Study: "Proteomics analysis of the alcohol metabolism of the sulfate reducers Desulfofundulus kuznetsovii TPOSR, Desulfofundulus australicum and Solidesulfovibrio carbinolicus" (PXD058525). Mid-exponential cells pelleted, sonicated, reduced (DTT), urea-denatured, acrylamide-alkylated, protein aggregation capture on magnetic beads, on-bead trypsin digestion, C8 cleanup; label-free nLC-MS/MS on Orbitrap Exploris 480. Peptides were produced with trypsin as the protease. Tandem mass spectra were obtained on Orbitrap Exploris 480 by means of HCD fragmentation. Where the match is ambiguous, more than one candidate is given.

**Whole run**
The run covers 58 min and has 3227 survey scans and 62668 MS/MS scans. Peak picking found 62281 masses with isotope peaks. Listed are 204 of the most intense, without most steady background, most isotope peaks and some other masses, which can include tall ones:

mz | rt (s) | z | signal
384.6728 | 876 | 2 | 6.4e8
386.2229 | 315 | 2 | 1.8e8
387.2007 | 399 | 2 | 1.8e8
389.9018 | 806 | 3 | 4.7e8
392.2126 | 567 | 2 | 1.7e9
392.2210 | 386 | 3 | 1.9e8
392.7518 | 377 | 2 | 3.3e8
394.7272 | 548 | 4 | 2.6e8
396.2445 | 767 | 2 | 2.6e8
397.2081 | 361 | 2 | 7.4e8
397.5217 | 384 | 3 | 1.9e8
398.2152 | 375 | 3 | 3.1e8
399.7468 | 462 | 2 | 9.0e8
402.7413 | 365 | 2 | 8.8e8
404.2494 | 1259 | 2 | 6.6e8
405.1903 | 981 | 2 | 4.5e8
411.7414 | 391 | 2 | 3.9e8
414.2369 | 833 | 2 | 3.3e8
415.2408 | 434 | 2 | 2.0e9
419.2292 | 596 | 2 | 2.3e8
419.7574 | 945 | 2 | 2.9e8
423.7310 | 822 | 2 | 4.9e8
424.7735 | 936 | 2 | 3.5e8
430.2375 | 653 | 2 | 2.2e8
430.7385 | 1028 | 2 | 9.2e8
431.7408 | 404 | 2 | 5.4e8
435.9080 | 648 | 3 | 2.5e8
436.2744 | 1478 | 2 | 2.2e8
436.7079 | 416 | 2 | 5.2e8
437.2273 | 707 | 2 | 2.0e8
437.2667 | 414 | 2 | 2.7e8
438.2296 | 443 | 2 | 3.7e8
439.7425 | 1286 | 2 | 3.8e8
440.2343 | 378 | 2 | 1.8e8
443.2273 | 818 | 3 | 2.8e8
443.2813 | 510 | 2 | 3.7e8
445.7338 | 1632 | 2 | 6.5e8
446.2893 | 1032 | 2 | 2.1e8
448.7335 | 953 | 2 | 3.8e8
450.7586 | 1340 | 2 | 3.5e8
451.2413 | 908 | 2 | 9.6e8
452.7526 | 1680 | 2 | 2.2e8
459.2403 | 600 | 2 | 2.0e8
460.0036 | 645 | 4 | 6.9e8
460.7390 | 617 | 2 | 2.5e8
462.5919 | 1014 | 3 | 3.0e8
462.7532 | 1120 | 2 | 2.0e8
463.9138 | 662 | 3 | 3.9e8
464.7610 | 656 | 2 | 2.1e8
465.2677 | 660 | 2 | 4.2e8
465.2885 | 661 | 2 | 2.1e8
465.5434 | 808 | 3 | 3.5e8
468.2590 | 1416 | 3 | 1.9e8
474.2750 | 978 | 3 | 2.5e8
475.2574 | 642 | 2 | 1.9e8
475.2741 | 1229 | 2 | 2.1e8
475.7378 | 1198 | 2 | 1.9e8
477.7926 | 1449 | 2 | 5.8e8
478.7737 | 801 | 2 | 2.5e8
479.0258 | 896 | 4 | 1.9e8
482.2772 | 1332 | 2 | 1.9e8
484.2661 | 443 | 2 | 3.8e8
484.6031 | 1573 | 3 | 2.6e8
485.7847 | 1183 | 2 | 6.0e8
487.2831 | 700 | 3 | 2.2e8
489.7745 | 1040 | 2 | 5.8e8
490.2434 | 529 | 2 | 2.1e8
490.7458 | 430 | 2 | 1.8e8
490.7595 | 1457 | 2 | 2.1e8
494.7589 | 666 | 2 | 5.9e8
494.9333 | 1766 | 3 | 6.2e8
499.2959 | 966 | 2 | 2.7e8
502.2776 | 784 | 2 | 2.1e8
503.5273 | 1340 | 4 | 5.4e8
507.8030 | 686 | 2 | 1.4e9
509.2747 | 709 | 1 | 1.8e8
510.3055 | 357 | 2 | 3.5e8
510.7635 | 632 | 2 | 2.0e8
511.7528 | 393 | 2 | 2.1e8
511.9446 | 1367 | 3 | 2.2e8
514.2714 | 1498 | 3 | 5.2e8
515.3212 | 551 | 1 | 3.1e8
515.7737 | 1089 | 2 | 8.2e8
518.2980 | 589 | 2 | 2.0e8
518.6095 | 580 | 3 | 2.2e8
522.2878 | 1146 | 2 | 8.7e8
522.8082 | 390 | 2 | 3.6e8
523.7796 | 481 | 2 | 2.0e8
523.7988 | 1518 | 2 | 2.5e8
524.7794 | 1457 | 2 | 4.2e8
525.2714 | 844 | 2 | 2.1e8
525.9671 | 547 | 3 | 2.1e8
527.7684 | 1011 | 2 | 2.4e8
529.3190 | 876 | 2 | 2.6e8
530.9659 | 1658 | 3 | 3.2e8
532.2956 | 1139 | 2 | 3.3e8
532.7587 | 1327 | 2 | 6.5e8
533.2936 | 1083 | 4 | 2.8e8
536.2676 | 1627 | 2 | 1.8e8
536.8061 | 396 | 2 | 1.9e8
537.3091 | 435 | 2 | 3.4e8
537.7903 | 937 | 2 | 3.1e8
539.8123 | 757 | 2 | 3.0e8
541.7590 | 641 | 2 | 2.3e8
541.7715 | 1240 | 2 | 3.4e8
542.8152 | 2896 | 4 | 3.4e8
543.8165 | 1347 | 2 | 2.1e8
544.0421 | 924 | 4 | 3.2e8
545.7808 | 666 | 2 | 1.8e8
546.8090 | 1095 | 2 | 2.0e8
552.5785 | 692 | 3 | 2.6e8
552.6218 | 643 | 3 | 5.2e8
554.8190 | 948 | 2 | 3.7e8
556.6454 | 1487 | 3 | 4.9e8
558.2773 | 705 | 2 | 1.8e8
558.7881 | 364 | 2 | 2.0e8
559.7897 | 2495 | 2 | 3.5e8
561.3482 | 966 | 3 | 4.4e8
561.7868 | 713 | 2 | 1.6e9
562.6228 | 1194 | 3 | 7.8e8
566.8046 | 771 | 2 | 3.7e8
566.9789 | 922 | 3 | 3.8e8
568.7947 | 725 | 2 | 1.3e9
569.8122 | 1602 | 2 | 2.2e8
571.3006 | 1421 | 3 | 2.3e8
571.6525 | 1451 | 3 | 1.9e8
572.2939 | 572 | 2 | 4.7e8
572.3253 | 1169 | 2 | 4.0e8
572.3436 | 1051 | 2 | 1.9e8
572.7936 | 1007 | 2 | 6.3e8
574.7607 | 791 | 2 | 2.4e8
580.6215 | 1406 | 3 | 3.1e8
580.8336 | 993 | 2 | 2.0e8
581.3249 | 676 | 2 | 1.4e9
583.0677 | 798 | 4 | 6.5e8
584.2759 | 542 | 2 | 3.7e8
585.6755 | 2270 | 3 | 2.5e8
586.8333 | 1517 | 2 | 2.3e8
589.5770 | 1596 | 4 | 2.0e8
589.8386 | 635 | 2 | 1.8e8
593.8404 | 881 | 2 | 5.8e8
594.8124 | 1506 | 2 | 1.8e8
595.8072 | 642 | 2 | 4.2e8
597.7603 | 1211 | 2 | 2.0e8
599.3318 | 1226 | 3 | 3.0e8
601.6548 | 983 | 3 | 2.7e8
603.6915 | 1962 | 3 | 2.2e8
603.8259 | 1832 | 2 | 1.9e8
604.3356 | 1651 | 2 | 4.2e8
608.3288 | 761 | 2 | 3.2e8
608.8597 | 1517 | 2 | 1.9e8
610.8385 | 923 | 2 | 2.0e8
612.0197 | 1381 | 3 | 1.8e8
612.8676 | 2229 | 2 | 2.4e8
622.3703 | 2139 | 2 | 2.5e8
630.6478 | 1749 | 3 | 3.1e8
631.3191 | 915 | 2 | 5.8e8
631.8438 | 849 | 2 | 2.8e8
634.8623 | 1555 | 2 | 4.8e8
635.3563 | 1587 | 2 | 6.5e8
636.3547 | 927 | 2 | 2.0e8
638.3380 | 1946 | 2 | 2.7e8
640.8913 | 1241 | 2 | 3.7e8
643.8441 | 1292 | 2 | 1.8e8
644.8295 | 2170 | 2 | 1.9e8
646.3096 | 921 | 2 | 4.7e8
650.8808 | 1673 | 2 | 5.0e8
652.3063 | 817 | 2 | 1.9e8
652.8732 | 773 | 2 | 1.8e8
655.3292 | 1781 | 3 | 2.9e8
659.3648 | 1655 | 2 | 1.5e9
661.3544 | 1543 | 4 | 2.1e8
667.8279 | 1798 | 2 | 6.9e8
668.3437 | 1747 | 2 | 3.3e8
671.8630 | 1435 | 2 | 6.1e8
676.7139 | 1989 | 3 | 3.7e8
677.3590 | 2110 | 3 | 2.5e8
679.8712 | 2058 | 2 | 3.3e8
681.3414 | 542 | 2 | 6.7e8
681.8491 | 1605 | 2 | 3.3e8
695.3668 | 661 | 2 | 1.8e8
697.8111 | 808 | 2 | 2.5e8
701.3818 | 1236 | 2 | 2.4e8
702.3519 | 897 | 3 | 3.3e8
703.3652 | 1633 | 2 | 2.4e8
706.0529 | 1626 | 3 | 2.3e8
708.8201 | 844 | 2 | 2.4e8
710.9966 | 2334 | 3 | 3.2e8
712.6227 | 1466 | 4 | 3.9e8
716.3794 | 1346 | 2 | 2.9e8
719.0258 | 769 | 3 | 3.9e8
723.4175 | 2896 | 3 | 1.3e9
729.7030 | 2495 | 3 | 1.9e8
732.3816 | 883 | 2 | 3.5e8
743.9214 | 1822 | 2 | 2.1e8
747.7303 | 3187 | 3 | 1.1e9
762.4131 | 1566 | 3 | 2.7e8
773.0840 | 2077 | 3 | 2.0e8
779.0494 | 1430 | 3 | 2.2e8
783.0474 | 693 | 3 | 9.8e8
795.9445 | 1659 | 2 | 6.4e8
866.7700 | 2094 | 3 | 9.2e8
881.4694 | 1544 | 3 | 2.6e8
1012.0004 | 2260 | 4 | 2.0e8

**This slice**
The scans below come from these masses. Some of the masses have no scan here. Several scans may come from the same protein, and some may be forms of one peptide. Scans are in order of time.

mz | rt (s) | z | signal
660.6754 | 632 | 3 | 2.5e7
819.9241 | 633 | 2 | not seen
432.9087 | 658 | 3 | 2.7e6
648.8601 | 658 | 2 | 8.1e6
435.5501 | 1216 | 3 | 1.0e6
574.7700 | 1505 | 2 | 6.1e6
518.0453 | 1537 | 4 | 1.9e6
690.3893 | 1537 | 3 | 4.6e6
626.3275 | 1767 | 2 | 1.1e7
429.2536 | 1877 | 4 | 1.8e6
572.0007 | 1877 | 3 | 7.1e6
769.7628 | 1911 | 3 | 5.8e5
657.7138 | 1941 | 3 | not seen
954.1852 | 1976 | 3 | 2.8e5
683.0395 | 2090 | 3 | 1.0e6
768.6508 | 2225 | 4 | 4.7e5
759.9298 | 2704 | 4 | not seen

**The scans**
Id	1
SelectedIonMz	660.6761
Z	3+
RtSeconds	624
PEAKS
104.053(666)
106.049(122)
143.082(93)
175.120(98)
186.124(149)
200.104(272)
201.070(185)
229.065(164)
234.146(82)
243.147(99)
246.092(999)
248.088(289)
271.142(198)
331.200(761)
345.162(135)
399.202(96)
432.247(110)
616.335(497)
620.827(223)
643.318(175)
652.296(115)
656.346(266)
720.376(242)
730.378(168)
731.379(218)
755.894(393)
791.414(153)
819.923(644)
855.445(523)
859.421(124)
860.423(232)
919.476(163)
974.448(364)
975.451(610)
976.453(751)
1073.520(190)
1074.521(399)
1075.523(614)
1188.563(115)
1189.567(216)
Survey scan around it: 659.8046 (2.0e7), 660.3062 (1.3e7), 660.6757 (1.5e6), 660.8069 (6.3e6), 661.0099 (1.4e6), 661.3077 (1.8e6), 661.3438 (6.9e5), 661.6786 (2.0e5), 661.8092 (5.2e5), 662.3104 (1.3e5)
Candidates, best first:
1. AAGAAGAAQAGAASAAPAERPSR (confidence 90%)
Peak assignments: b2 = 143.08, y1 = 175.12, b3 = 200.10, a4 = 243.15, b4 = 271.14, b6 = 399.20, y13^2 = 620.83, y14^2 = 656.35, y15^2 = 720.38, y16^2 = 755.89, y17^2 = 791.41, y18^2 = 819.92, y19^2 = 855.45, y21^2 = 919.48
Likely also present: MNVDENPSTPSK, 2+, precursor 659.80. Ions: y2 = 234.15, b2 = 246.09, y3 = 331.20, b3 = 345.16, y4 = 432.25, y6 = 616.34, y7 = 730.38, y8 = 859.42, y9 = 974.45, y10 = 1073.52

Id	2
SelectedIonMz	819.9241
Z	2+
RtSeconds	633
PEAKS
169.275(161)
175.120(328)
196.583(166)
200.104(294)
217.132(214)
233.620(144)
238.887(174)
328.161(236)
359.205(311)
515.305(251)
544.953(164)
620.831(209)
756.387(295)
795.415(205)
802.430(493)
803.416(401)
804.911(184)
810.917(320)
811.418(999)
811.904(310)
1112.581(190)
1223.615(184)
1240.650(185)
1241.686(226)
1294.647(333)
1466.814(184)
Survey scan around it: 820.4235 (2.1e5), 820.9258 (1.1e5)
Candidates, best first:
1. GAAQAGAASAAPAERPSR (confidence 90%)
Peak assignments: y1 = 175.12, b3 = 200.10, b4 = 328.16, y3 = 359.21, y4 = 515.31, y13^2 = 620.83, y7-NH3 = 795.42, prec-H2O^2 = 810.92, prec-NH3^2 = 811.42, y11 = 1112.58, y13-NH3 = 1223.62, y13 = 1240.65, y14-NH3 = 1294.65

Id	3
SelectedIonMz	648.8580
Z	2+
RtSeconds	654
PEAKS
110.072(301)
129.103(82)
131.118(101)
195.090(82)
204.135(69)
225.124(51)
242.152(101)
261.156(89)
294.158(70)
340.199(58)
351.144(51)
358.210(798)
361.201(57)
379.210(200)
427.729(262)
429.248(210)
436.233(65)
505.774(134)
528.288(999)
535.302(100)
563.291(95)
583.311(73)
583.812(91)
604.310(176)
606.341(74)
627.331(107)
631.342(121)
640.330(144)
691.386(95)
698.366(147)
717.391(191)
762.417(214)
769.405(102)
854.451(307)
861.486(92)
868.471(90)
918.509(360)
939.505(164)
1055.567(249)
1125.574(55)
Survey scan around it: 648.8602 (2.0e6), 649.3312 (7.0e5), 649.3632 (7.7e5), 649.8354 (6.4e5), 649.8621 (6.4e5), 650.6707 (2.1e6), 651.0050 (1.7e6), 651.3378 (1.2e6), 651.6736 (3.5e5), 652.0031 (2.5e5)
Candidates, best first:
1. LQHGVAYVAPGGK (confidence 99%)
Peak assignments: immonium H = 110.07, y1-H2O = 129.10, internal HG = 195.09, y2 = 204.14, b2-NH3 = 225.12, b2 = 242.15, y3 = 261.16, internal HGV = 294.16, y4-H2O = 340.20, y4 = 358.21, b3-H2O = 361.20, b3 = 379.21, y5 = 429.25, b4 = 436.23, y11^2 = 528.29, b5 = 535.30, y12-NH3^2 = 583.81, b6 = 606.34, y7 = 691.39, y8 = 762.42, b7 = 769.41, y9 = 861.49, b8 = 868.47, y10 = 918.51, b9 = 939.51, y11 = 1055.57
Likely also present: TADGVHLTEAGAR, 2+, precursor 649.33. Ions: y6 = 604.31, y7 = 717.39, y8 = 854.45, y11 = 1125.57

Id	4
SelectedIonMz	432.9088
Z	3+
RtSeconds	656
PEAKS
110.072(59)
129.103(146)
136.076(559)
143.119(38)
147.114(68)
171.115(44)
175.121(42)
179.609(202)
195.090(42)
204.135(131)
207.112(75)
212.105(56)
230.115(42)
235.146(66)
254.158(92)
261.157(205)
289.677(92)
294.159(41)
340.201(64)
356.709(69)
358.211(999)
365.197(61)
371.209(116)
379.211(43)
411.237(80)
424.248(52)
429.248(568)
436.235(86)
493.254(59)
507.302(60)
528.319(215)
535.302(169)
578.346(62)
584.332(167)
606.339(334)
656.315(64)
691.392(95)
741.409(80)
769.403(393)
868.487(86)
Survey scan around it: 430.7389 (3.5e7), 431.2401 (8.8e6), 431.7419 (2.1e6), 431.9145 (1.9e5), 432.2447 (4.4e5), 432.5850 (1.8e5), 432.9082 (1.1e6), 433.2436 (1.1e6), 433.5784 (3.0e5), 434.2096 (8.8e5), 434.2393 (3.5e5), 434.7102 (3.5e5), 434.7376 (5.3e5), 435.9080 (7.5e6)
Same neutral mass as scan 3, in a different charge state and at about the same time. Shared peaks include scan 3's b4, b5, b6, b7, y2, y3, y4 and y5.
Candidates, best first:
1. LQHGVAYVAPGGK (confidence 99%)
Peak assignments: immonium H = 110.07, y1-H2O = 129.10, immonium Y = 136.08, internal VA-CO = 143.12, y1 = 147.11, internal VA = 171.12, y4^2 = 179.61, internal HG = 195.09, y2 = 204.14, internal PGG = 212.11, y3 = 261.16, internal HGV = 294.16, y4-H2O = 340.20, y4 = 358.21, internal HGVA = 365.20, b3 = 379.21, y5 = 429.25, b4 = 436.24, y6 = 528.32, b5 = 535.30, a6 = 578.35, b6 = 606.34, a7 = 741.41, b7 = 769.40

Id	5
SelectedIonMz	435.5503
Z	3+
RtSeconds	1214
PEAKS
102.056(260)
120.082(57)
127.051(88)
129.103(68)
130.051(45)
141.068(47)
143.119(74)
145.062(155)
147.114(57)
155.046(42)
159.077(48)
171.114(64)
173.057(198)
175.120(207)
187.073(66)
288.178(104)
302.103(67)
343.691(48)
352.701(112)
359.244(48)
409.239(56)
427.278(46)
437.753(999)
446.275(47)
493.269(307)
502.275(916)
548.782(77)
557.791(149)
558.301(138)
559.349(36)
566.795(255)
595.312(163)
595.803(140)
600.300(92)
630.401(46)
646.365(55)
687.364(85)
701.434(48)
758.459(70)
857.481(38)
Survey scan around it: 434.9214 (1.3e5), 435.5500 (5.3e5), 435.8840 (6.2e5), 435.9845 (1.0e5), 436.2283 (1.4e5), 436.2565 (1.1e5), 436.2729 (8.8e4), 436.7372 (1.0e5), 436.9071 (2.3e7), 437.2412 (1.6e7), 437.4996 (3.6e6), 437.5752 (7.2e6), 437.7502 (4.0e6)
Candidates, best first:
1. DGEEGLEMIRR (confidence 99%)
Peak assignments: immonium E = 102.06, a2 = 145.06, b2-H2O = 155.05, internal GE-CO = 159.08, b2 = 173.06, y1 = 175.12, internal GE = 187.07, y4^2 = 288.18, b3 = 302.10, y5-H2O^2 = 343.69, y5^2 = 352.70, y6^2 = 409.24, y3-NH3 = 427.28, y7^2 = 437.75, y8-H2O^2 = 493.27, y8^2 = 502.28, y9-H2O^2 = 557.79, y9^2 = 566.80, y10^2 = 595.31, y5-NH3 = 687.36, y7-NH3 = 857.48
Likely also present: LGAAIASLR, 2+, precursor 436.27. Ions: b2 = 171.11, y4 = 446.28, y6 = 630.40, y7 = 701.43, y8 = 758.46

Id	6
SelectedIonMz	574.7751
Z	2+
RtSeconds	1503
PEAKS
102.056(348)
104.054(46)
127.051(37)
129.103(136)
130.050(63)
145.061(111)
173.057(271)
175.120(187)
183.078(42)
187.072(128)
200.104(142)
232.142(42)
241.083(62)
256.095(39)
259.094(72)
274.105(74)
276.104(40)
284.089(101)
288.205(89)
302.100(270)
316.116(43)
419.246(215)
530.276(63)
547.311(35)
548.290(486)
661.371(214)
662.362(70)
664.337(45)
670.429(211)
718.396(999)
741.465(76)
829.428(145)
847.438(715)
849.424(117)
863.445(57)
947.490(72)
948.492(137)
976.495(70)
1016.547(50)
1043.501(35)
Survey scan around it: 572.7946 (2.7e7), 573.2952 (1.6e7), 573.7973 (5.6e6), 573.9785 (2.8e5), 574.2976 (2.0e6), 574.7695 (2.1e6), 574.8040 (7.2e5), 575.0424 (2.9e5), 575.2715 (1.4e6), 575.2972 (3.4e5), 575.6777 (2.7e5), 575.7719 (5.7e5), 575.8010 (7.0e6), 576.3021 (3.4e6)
Against scan 5, this peptide measures about 156.09 Da lighter. The peaks in common include that scan's b2, b3 and y1.
Candidates, best first:
1. DGEEGLEMIR (confidence 90%)
Peak assignments: immonium E = 102.06, immonium M = 104.05, a2 = 145.06, b2 = 173.06, y1 = 175.12, internal GE = 187.07, internal EE-H2O = 241.08, internal EE = 259.09, a3 = 274.11, b3-H2O = 284.09, y2 = 288.21, b3 = 302.10, internal GEE = 316.12, y3 = 419.25, y4-H2O = 530.28, y4 = 548.29, y5 = 661.37, y6 = 718.40, y7-H2O = 829.43, y7 = 847.44

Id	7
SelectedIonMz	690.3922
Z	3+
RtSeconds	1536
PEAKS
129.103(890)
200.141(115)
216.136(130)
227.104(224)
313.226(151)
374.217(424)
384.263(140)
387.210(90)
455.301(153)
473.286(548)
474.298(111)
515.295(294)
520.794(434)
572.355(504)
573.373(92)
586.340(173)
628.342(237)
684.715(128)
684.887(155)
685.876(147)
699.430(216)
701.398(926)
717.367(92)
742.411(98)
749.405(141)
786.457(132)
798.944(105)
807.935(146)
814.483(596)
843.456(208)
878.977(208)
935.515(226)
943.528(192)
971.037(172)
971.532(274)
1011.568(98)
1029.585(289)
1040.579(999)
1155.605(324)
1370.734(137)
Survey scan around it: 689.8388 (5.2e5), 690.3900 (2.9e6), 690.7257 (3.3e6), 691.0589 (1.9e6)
Candidates, best first:
1. KALAAMLSKDPEIEVVGAAR (confidence 99%)
Peak assignments: b2 = 200.14, internal SK = 216.14, internal PE = 227.10, b3 = 313.23, y4 = 374.22, b4 = 384.26, internal LAAM = 387.21, b5 = 455.30, y5 = 473.29, b10^2 = 515.30, y10^2 = 520.79, y6 = 572.36, b6 = 586.34, b12^2 = 628.34, prec-NH3^3 = 684.72, b13^2 = 684.89, y13^2 = 685.88, b7 = 699.43, y7 = 701.40, y14^2 = 742.41, b14^2 = 749.41, b8 = 786.46, b15^2 = 798.94, y15^2 = 807.94, y8 = 814.48, y16^2 = 843.46, y17^2 = 878.98, y18^2 = 935.52, y9 = 943.53, y19^2 = 971.04, y19^2 iso1 = 971.53, b10-H2O = 1011.57, b10 = 1029.59, y10 = 1040.58, y11 = 1155.61, y13 = 1370.73

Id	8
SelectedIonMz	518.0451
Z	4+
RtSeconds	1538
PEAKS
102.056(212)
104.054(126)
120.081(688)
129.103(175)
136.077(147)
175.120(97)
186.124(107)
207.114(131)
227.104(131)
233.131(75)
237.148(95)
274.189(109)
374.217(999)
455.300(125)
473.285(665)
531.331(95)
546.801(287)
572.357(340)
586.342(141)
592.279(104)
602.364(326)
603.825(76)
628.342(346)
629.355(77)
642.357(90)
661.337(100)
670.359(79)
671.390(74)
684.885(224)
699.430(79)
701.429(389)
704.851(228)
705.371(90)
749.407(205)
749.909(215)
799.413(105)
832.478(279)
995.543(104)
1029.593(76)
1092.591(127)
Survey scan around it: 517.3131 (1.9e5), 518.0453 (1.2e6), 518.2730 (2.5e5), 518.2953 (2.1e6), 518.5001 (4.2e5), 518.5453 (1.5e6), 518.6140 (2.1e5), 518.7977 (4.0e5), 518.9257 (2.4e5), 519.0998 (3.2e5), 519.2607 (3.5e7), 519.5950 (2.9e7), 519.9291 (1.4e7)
Same neutral mass as scan 7, in a different charge state and at about the same time. The peaks in common include scan 7's b6, b7, b12^2, b13^2, b14^2, y4, y5 and y6.
Candidates, best first:
1. KALAAMLSKDPEIEVVGAAR (confidence 99%)
Peak assignments: immonium E = 102.06, immonium M = 104.05, y1 = 175.12, internal PE = 227.10, y5^2 = 237.15, y4 = 374.22, b5 = 455.30, y5 = 473.29, y6 = 572.36, b6 = 586.34, b12^2 = 628.34, y12^2 = 642.36, b13^2 = 684.89, b7 = 699.43, b14^2 = 749.41, b14^2 iso1 = 749.91

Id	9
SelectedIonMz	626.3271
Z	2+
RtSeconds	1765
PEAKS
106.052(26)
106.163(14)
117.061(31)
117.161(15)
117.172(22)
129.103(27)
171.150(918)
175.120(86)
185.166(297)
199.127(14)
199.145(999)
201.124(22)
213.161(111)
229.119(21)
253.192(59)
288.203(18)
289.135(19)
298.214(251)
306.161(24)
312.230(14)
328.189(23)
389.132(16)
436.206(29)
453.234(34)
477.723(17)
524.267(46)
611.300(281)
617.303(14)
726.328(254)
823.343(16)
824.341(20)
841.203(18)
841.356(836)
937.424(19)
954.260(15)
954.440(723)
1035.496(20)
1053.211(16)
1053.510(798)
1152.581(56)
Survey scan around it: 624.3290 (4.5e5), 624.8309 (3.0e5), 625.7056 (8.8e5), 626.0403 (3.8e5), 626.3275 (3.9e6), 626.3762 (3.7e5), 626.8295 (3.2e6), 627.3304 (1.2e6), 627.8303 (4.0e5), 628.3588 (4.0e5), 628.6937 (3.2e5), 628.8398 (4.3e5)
Candidates, best first:
1. VVVIDDSAFMR (confidence 99%)
Peak assignments: a2 = 171.15, y1 = 175.12, internal VI-CO = 185.17, b2 = 199.15, internal ID-CO = 201.12, internal VI = 213.16, internal ID = 229.12, y2-NH3 = 289.14, b3 = 298.21, y2 = 306.16, internal VVI = 312.23, internal VID = 328.19, internal DDSA = 389.13, y3-NH3 = 436.21, y3 = 453.23, y8^2 = 477.72, y4 = 524.27, y5 = 611.30, y6 = 726.33, y7-H2O = 823.34, y7 = 841.36, y8 = 954.44, y9-H2O = 1035.50, y9 = 1053.51, y10 = 1152.58

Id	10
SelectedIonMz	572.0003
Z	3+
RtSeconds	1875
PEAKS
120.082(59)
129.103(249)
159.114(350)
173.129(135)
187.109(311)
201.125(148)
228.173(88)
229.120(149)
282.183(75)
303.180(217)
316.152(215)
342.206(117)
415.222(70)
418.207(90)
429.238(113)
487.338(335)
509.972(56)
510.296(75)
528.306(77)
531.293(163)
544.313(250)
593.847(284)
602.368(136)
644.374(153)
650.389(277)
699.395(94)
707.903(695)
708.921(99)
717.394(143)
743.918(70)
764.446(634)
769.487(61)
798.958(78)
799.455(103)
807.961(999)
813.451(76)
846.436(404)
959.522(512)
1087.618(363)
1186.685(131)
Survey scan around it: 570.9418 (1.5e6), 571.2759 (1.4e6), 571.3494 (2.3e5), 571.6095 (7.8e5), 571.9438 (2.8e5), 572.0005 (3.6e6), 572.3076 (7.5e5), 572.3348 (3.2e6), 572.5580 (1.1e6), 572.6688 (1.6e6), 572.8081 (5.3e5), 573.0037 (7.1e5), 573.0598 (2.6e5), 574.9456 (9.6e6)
Candidates, best first:
1. VSLDIVKIEDDLRAK (confidence 99%)
Peak assignments: y1-H2O = 129.10, a2 = 159.11, b2 = 187.11, y2-NH3 = 201.13, internal VK = 228.17, internal LD = 229.12, b3-H2O = 282.18, internal SLD = 316.15, internal LDI = 342.21, b4 = 415.22, internal SLDI = 429.24, y4 = 487.34, b5-H2O = 510.30, b5 = 528.31, y9^2 = 544.31, y10^2 = 593.85, y5 = 602.37, y11^2 = 650.39, y12-NH3^2 = 699.40, y12^2 = 707.90, y6 = 717.39, y13^2 = 764.45, y14-H2O^2 = 798.96, y14-NH3^2 = 799.46, y14^2 = 807.96, y7 = 846.44, y8 = 959.52, y9 = 1087.62, y10 = 1186.69

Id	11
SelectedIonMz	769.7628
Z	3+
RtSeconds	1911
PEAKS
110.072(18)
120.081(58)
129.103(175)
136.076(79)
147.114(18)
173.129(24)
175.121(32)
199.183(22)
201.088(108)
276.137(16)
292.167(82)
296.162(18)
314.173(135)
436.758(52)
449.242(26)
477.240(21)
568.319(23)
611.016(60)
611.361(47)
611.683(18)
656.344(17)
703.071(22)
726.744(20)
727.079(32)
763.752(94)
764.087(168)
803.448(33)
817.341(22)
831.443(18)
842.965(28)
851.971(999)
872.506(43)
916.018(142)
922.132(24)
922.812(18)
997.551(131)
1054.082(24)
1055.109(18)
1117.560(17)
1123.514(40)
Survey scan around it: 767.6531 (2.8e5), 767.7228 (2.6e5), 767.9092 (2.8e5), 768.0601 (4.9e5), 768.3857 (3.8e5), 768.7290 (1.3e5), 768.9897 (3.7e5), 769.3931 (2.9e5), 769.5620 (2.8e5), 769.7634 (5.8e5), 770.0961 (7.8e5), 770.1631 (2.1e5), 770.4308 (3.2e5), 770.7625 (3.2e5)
Candidates, best first:
1. EALYKPSATVLFDSVAAGVGRR (confidence 90%)
Peak assignments: immonium F = 120.08, immonium Y = 136.08, y1 = 175.12, b2 = 201.09, internal YK = 292.17, b3-H2O = 296.16, b3 = 314.17, y9^2 = 436.76, a4 = 449.24, b4 = 477.24, y21^3 = 726.74, y21^3 iso1 = 727.08, prec-H2O^3 = 763.75, prec-NH3^3 = 764.09, y16^2 = 803.45, y17-H2O^2 = 842.97, y17^2 = 851.97, y9 = 872.51, y18^2 = 916.02, y19^2 = 997.55, y20^2 = 1054.08

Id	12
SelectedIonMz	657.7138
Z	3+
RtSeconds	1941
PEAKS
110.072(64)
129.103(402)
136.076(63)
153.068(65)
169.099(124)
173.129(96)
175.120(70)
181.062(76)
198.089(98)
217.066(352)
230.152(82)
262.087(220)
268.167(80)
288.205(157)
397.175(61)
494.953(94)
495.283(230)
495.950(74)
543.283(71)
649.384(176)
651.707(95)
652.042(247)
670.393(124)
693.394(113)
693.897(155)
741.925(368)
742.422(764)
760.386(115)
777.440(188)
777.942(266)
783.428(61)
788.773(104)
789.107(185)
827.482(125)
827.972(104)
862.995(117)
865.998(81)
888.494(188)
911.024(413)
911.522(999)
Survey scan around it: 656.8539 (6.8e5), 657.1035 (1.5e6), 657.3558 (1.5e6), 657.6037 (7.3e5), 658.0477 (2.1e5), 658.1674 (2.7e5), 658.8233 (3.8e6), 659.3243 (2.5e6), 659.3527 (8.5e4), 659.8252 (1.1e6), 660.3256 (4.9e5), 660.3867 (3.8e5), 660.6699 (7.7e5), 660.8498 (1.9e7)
Candidates, best first:
1. QLSKVSLDIVKIEDDLR (confidence 90%)
Peak assignments: y1 = 175.12, y2 = 288.21, prec-H2O^3 = 651.71, prec-NH3^3 = 652.04, y6 = 760.39, y7 = 888.49

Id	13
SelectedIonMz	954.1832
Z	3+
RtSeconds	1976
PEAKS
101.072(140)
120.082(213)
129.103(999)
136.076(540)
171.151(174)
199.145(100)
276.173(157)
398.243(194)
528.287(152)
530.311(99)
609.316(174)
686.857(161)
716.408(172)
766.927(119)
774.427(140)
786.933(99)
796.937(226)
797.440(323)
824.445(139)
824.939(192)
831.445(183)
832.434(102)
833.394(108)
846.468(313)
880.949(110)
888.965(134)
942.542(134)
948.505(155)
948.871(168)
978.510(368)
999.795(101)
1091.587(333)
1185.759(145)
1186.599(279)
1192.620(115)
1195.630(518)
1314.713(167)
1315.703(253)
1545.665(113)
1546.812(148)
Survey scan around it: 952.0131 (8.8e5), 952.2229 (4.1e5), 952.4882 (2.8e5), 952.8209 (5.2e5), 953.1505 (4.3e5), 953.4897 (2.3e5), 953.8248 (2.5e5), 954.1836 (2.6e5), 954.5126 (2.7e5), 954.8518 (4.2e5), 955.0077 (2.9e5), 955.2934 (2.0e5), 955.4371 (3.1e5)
Candidates, best first:
1. VVEEPREALYKPSATVLFDSVAAGVGR (confidence 90%)
Peak assignments: immonium F = 120.08, immonium Y = 136.08, a2 = 171.15, b2 = 199.15, y6 = 530.31, y8 = 716.41, y9 = 831.45, prec-NH3^3 = 948.51, y10 = 978.51, y11 = 1091.59, b10 = 1186.60, b22-H2O^2 = 1192.62, b11 = 1314.71, y16 = 1546.81

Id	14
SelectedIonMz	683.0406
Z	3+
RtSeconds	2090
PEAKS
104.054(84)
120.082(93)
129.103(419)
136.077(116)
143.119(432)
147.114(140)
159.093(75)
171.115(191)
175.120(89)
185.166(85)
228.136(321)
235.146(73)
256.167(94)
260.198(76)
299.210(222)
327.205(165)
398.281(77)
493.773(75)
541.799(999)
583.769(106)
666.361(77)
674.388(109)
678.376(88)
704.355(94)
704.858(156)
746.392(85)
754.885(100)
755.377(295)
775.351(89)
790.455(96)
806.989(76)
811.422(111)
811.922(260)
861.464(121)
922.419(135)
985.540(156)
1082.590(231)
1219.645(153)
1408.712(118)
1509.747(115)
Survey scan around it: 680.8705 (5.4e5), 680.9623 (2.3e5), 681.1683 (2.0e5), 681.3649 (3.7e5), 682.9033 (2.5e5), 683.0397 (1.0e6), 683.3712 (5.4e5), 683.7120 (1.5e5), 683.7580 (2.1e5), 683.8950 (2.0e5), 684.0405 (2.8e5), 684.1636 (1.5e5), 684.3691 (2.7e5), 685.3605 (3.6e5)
Candidates, best first:
1. GLGVVLTGMGSDGLDGMKVLK (confidence 99%)
Peak assignments: immonium M = 104.05, y1-H2O = 129.10, a2 = 143.12, y1 = 147.11, b2 = 171.12, b3 = 228.14, internal GVV = 256.17, y2 = 260.20, a4 = 299.21, b4 = 327.21, y14^2 = 704.36, y14^2 iso1 = 704.86, y15^2 = 754.89, y7 = 790.46, y16^2 = 811.42, y12 = 1219.65

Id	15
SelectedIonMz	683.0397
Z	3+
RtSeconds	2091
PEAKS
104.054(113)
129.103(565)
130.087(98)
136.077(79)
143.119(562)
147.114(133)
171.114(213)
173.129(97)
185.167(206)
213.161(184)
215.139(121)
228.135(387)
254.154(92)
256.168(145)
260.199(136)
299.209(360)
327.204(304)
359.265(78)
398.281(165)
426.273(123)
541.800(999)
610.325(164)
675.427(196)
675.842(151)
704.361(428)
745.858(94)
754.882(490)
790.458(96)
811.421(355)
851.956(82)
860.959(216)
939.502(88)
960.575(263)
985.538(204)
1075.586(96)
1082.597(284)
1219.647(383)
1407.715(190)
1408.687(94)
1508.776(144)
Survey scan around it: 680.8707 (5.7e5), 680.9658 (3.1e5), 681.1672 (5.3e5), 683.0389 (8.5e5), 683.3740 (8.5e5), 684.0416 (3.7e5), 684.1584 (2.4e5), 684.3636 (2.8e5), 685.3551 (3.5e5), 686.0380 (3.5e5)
Same precursor as scan 14 and at about the same time. Recurring here: that scan's b4, y1, y2, y7, y12, y14^2, y15^2 and y16^2.
Candidates, best first:
1. GLGVVLTGMGSDGLDGMKVLK (confidence 99%)
Peak assignments: immonium M = 104.05, y1-H2O = 129.10, y1-NH3 = 130.09, a2 = 143.12, y1 = 147.11, b2 = 171.11, internal VL-CO = 185.17, internal VL = 213.16, internal LT = 215.14, b3 = 228.14, internal GVV = 256.17, y2 = 260.20, a4 = 299.21, b4 = 327.20, y3 = 359.27, a5 = 398.28, b5 = 426.27, y12^2 = 610.33, y6 = 675.43, y13^2 = 675.84, y14^2 = 704.36, y15^2 = 754.88, y7 = 790.46, y16^2 = 811.42, y17-H2O^2 = 851.96, y17^2 = 860.96, y9 = 960.58, y10 = 1075.59, y12 = 1219.65, y14 = 1407.72, y15 = 1508.78

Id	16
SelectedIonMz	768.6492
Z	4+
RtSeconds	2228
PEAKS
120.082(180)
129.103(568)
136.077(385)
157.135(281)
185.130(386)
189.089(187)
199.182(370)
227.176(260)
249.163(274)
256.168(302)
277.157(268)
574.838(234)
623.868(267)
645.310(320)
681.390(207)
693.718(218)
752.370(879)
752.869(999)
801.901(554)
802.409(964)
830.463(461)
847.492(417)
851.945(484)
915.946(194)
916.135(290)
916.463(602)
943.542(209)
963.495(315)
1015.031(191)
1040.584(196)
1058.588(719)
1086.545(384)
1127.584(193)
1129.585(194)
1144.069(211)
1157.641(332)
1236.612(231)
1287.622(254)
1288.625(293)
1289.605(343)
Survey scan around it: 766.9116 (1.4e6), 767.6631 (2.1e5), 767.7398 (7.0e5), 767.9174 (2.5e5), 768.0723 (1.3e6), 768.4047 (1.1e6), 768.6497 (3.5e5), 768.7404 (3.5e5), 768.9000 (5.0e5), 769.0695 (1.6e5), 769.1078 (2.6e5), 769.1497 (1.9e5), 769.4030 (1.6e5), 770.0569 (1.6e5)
Candidates, best first:
1. ALAAMLSKDPEIEVVGAARDGEEGLEMIR isolated at M+1 (confidence 60%)
2. another sequence or form (confidence 40%)
Peak assignments: a2 = 157.14, b2 = 185.13, b3 = 256.17, y14^2 = 752.37, y14^2 iso1 = 752.87, y15^2 = 801.90, y15^2 iso1 = 802.41, y17^2 = 915.95, y18-H2O^2 = 963.50, b11 = 1127.58, y11-NH3 = 1287.62, y11-NH3 iso1 = 1288.63

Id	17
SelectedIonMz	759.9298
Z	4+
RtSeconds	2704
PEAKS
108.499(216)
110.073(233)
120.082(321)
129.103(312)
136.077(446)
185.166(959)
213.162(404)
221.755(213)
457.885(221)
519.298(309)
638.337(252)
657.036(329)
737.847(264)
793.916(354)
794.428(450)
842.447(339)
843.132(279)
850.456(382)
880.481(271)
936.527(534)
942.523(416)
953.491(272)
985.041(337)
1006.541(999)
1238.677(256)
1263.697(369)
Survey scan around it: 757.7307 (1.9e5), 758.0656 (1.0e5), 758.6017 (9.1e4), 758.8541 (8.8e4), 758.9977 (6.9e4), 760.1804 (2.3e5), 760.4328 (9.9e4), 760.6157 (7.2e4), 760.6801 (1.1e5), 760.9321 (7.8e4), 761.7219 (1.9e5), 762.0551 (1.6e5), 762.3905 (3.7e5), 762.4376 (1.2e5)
Candidates, best first:
1. VLSVLPKDFPAGILIAQHMPAAFTGPFAK (confidence 60%)
2. another sequence or form (confidence 40%)
Peak assignments: immonium H = 110.07, immonium F = 120.08, y1-H2O = 129.10, a2 = 185.17, b2 = 213.16, y5 = 519.30, y15^2 = 793.92, y24^3 = 842.45, y16^2 = 850.46, y10 = 1006.54

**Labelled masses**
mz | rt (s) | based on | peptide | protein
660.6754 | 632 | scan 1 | AAGAAGAAQAGAASAAPAERPSR | cheB
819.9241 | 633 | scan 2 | GAAQAGAASAAPAERPSR | cheB
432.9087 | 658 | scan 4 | LQHGVAYVAPGGK | cheB
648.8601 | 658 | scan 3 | LQHGVAYVAPGGK | cheB
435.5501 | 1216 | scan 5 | DGEEGLEMIRR | cheB
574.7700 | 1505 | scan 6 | DGEEGLEMIR | cheB
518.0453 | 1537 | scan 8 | KALAAMLSKDPEIEVVGAAR | cheB
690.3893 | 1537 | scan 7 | KALAAMLSKDPEIEVVGAAR | cheB
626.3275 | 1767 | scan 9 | VVVIDDSAFMR | cheB
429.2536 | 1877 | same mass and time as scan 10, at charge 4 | VSLDIVKIEDDLRAK | cheB
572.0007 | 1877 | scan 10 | VSLDIVKIEDDLRAK | cheB
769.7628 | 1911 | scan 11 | EALYKPSATVLFDSVAAGVGRR | cheB
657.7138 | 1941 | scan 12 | QLSKVSLDIVKIEDDLR | cheB
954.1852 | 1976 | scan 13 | VVEEPREALYKPSATVLFDSVAAGVGR | cheB
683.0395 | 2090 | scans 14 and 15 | GLGVVLTGMGSDGLDGMKVLK | cheB
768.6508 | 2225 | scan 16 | ALAAMLSKDPEIEVVGAARDGEEGLEMIR isolated at M+1 (uncertain) | cheB, if the peptide is right
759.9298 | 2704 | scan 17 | VLSVLPKDFPAGILIAQHMPAAFTGPFAK (uncertain) | cheB, if the peptide is right

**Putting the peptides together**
- Scans 1, 2, 3, 4, 5, 6, 7, 8, 9, 10, 11, 12, 13, 14 and 15: 12 peptides of Protein-glutamate methylesterase/protein-glutamine glutaminase (cheB, A0A4P6HJA2, Solidesulfovibrio carbinolicus). These scans cover residues 4-45, 106-124, 147-169, 244-256 and 271-319 of its 367 residues. Scans 16 and 17 may belong here too.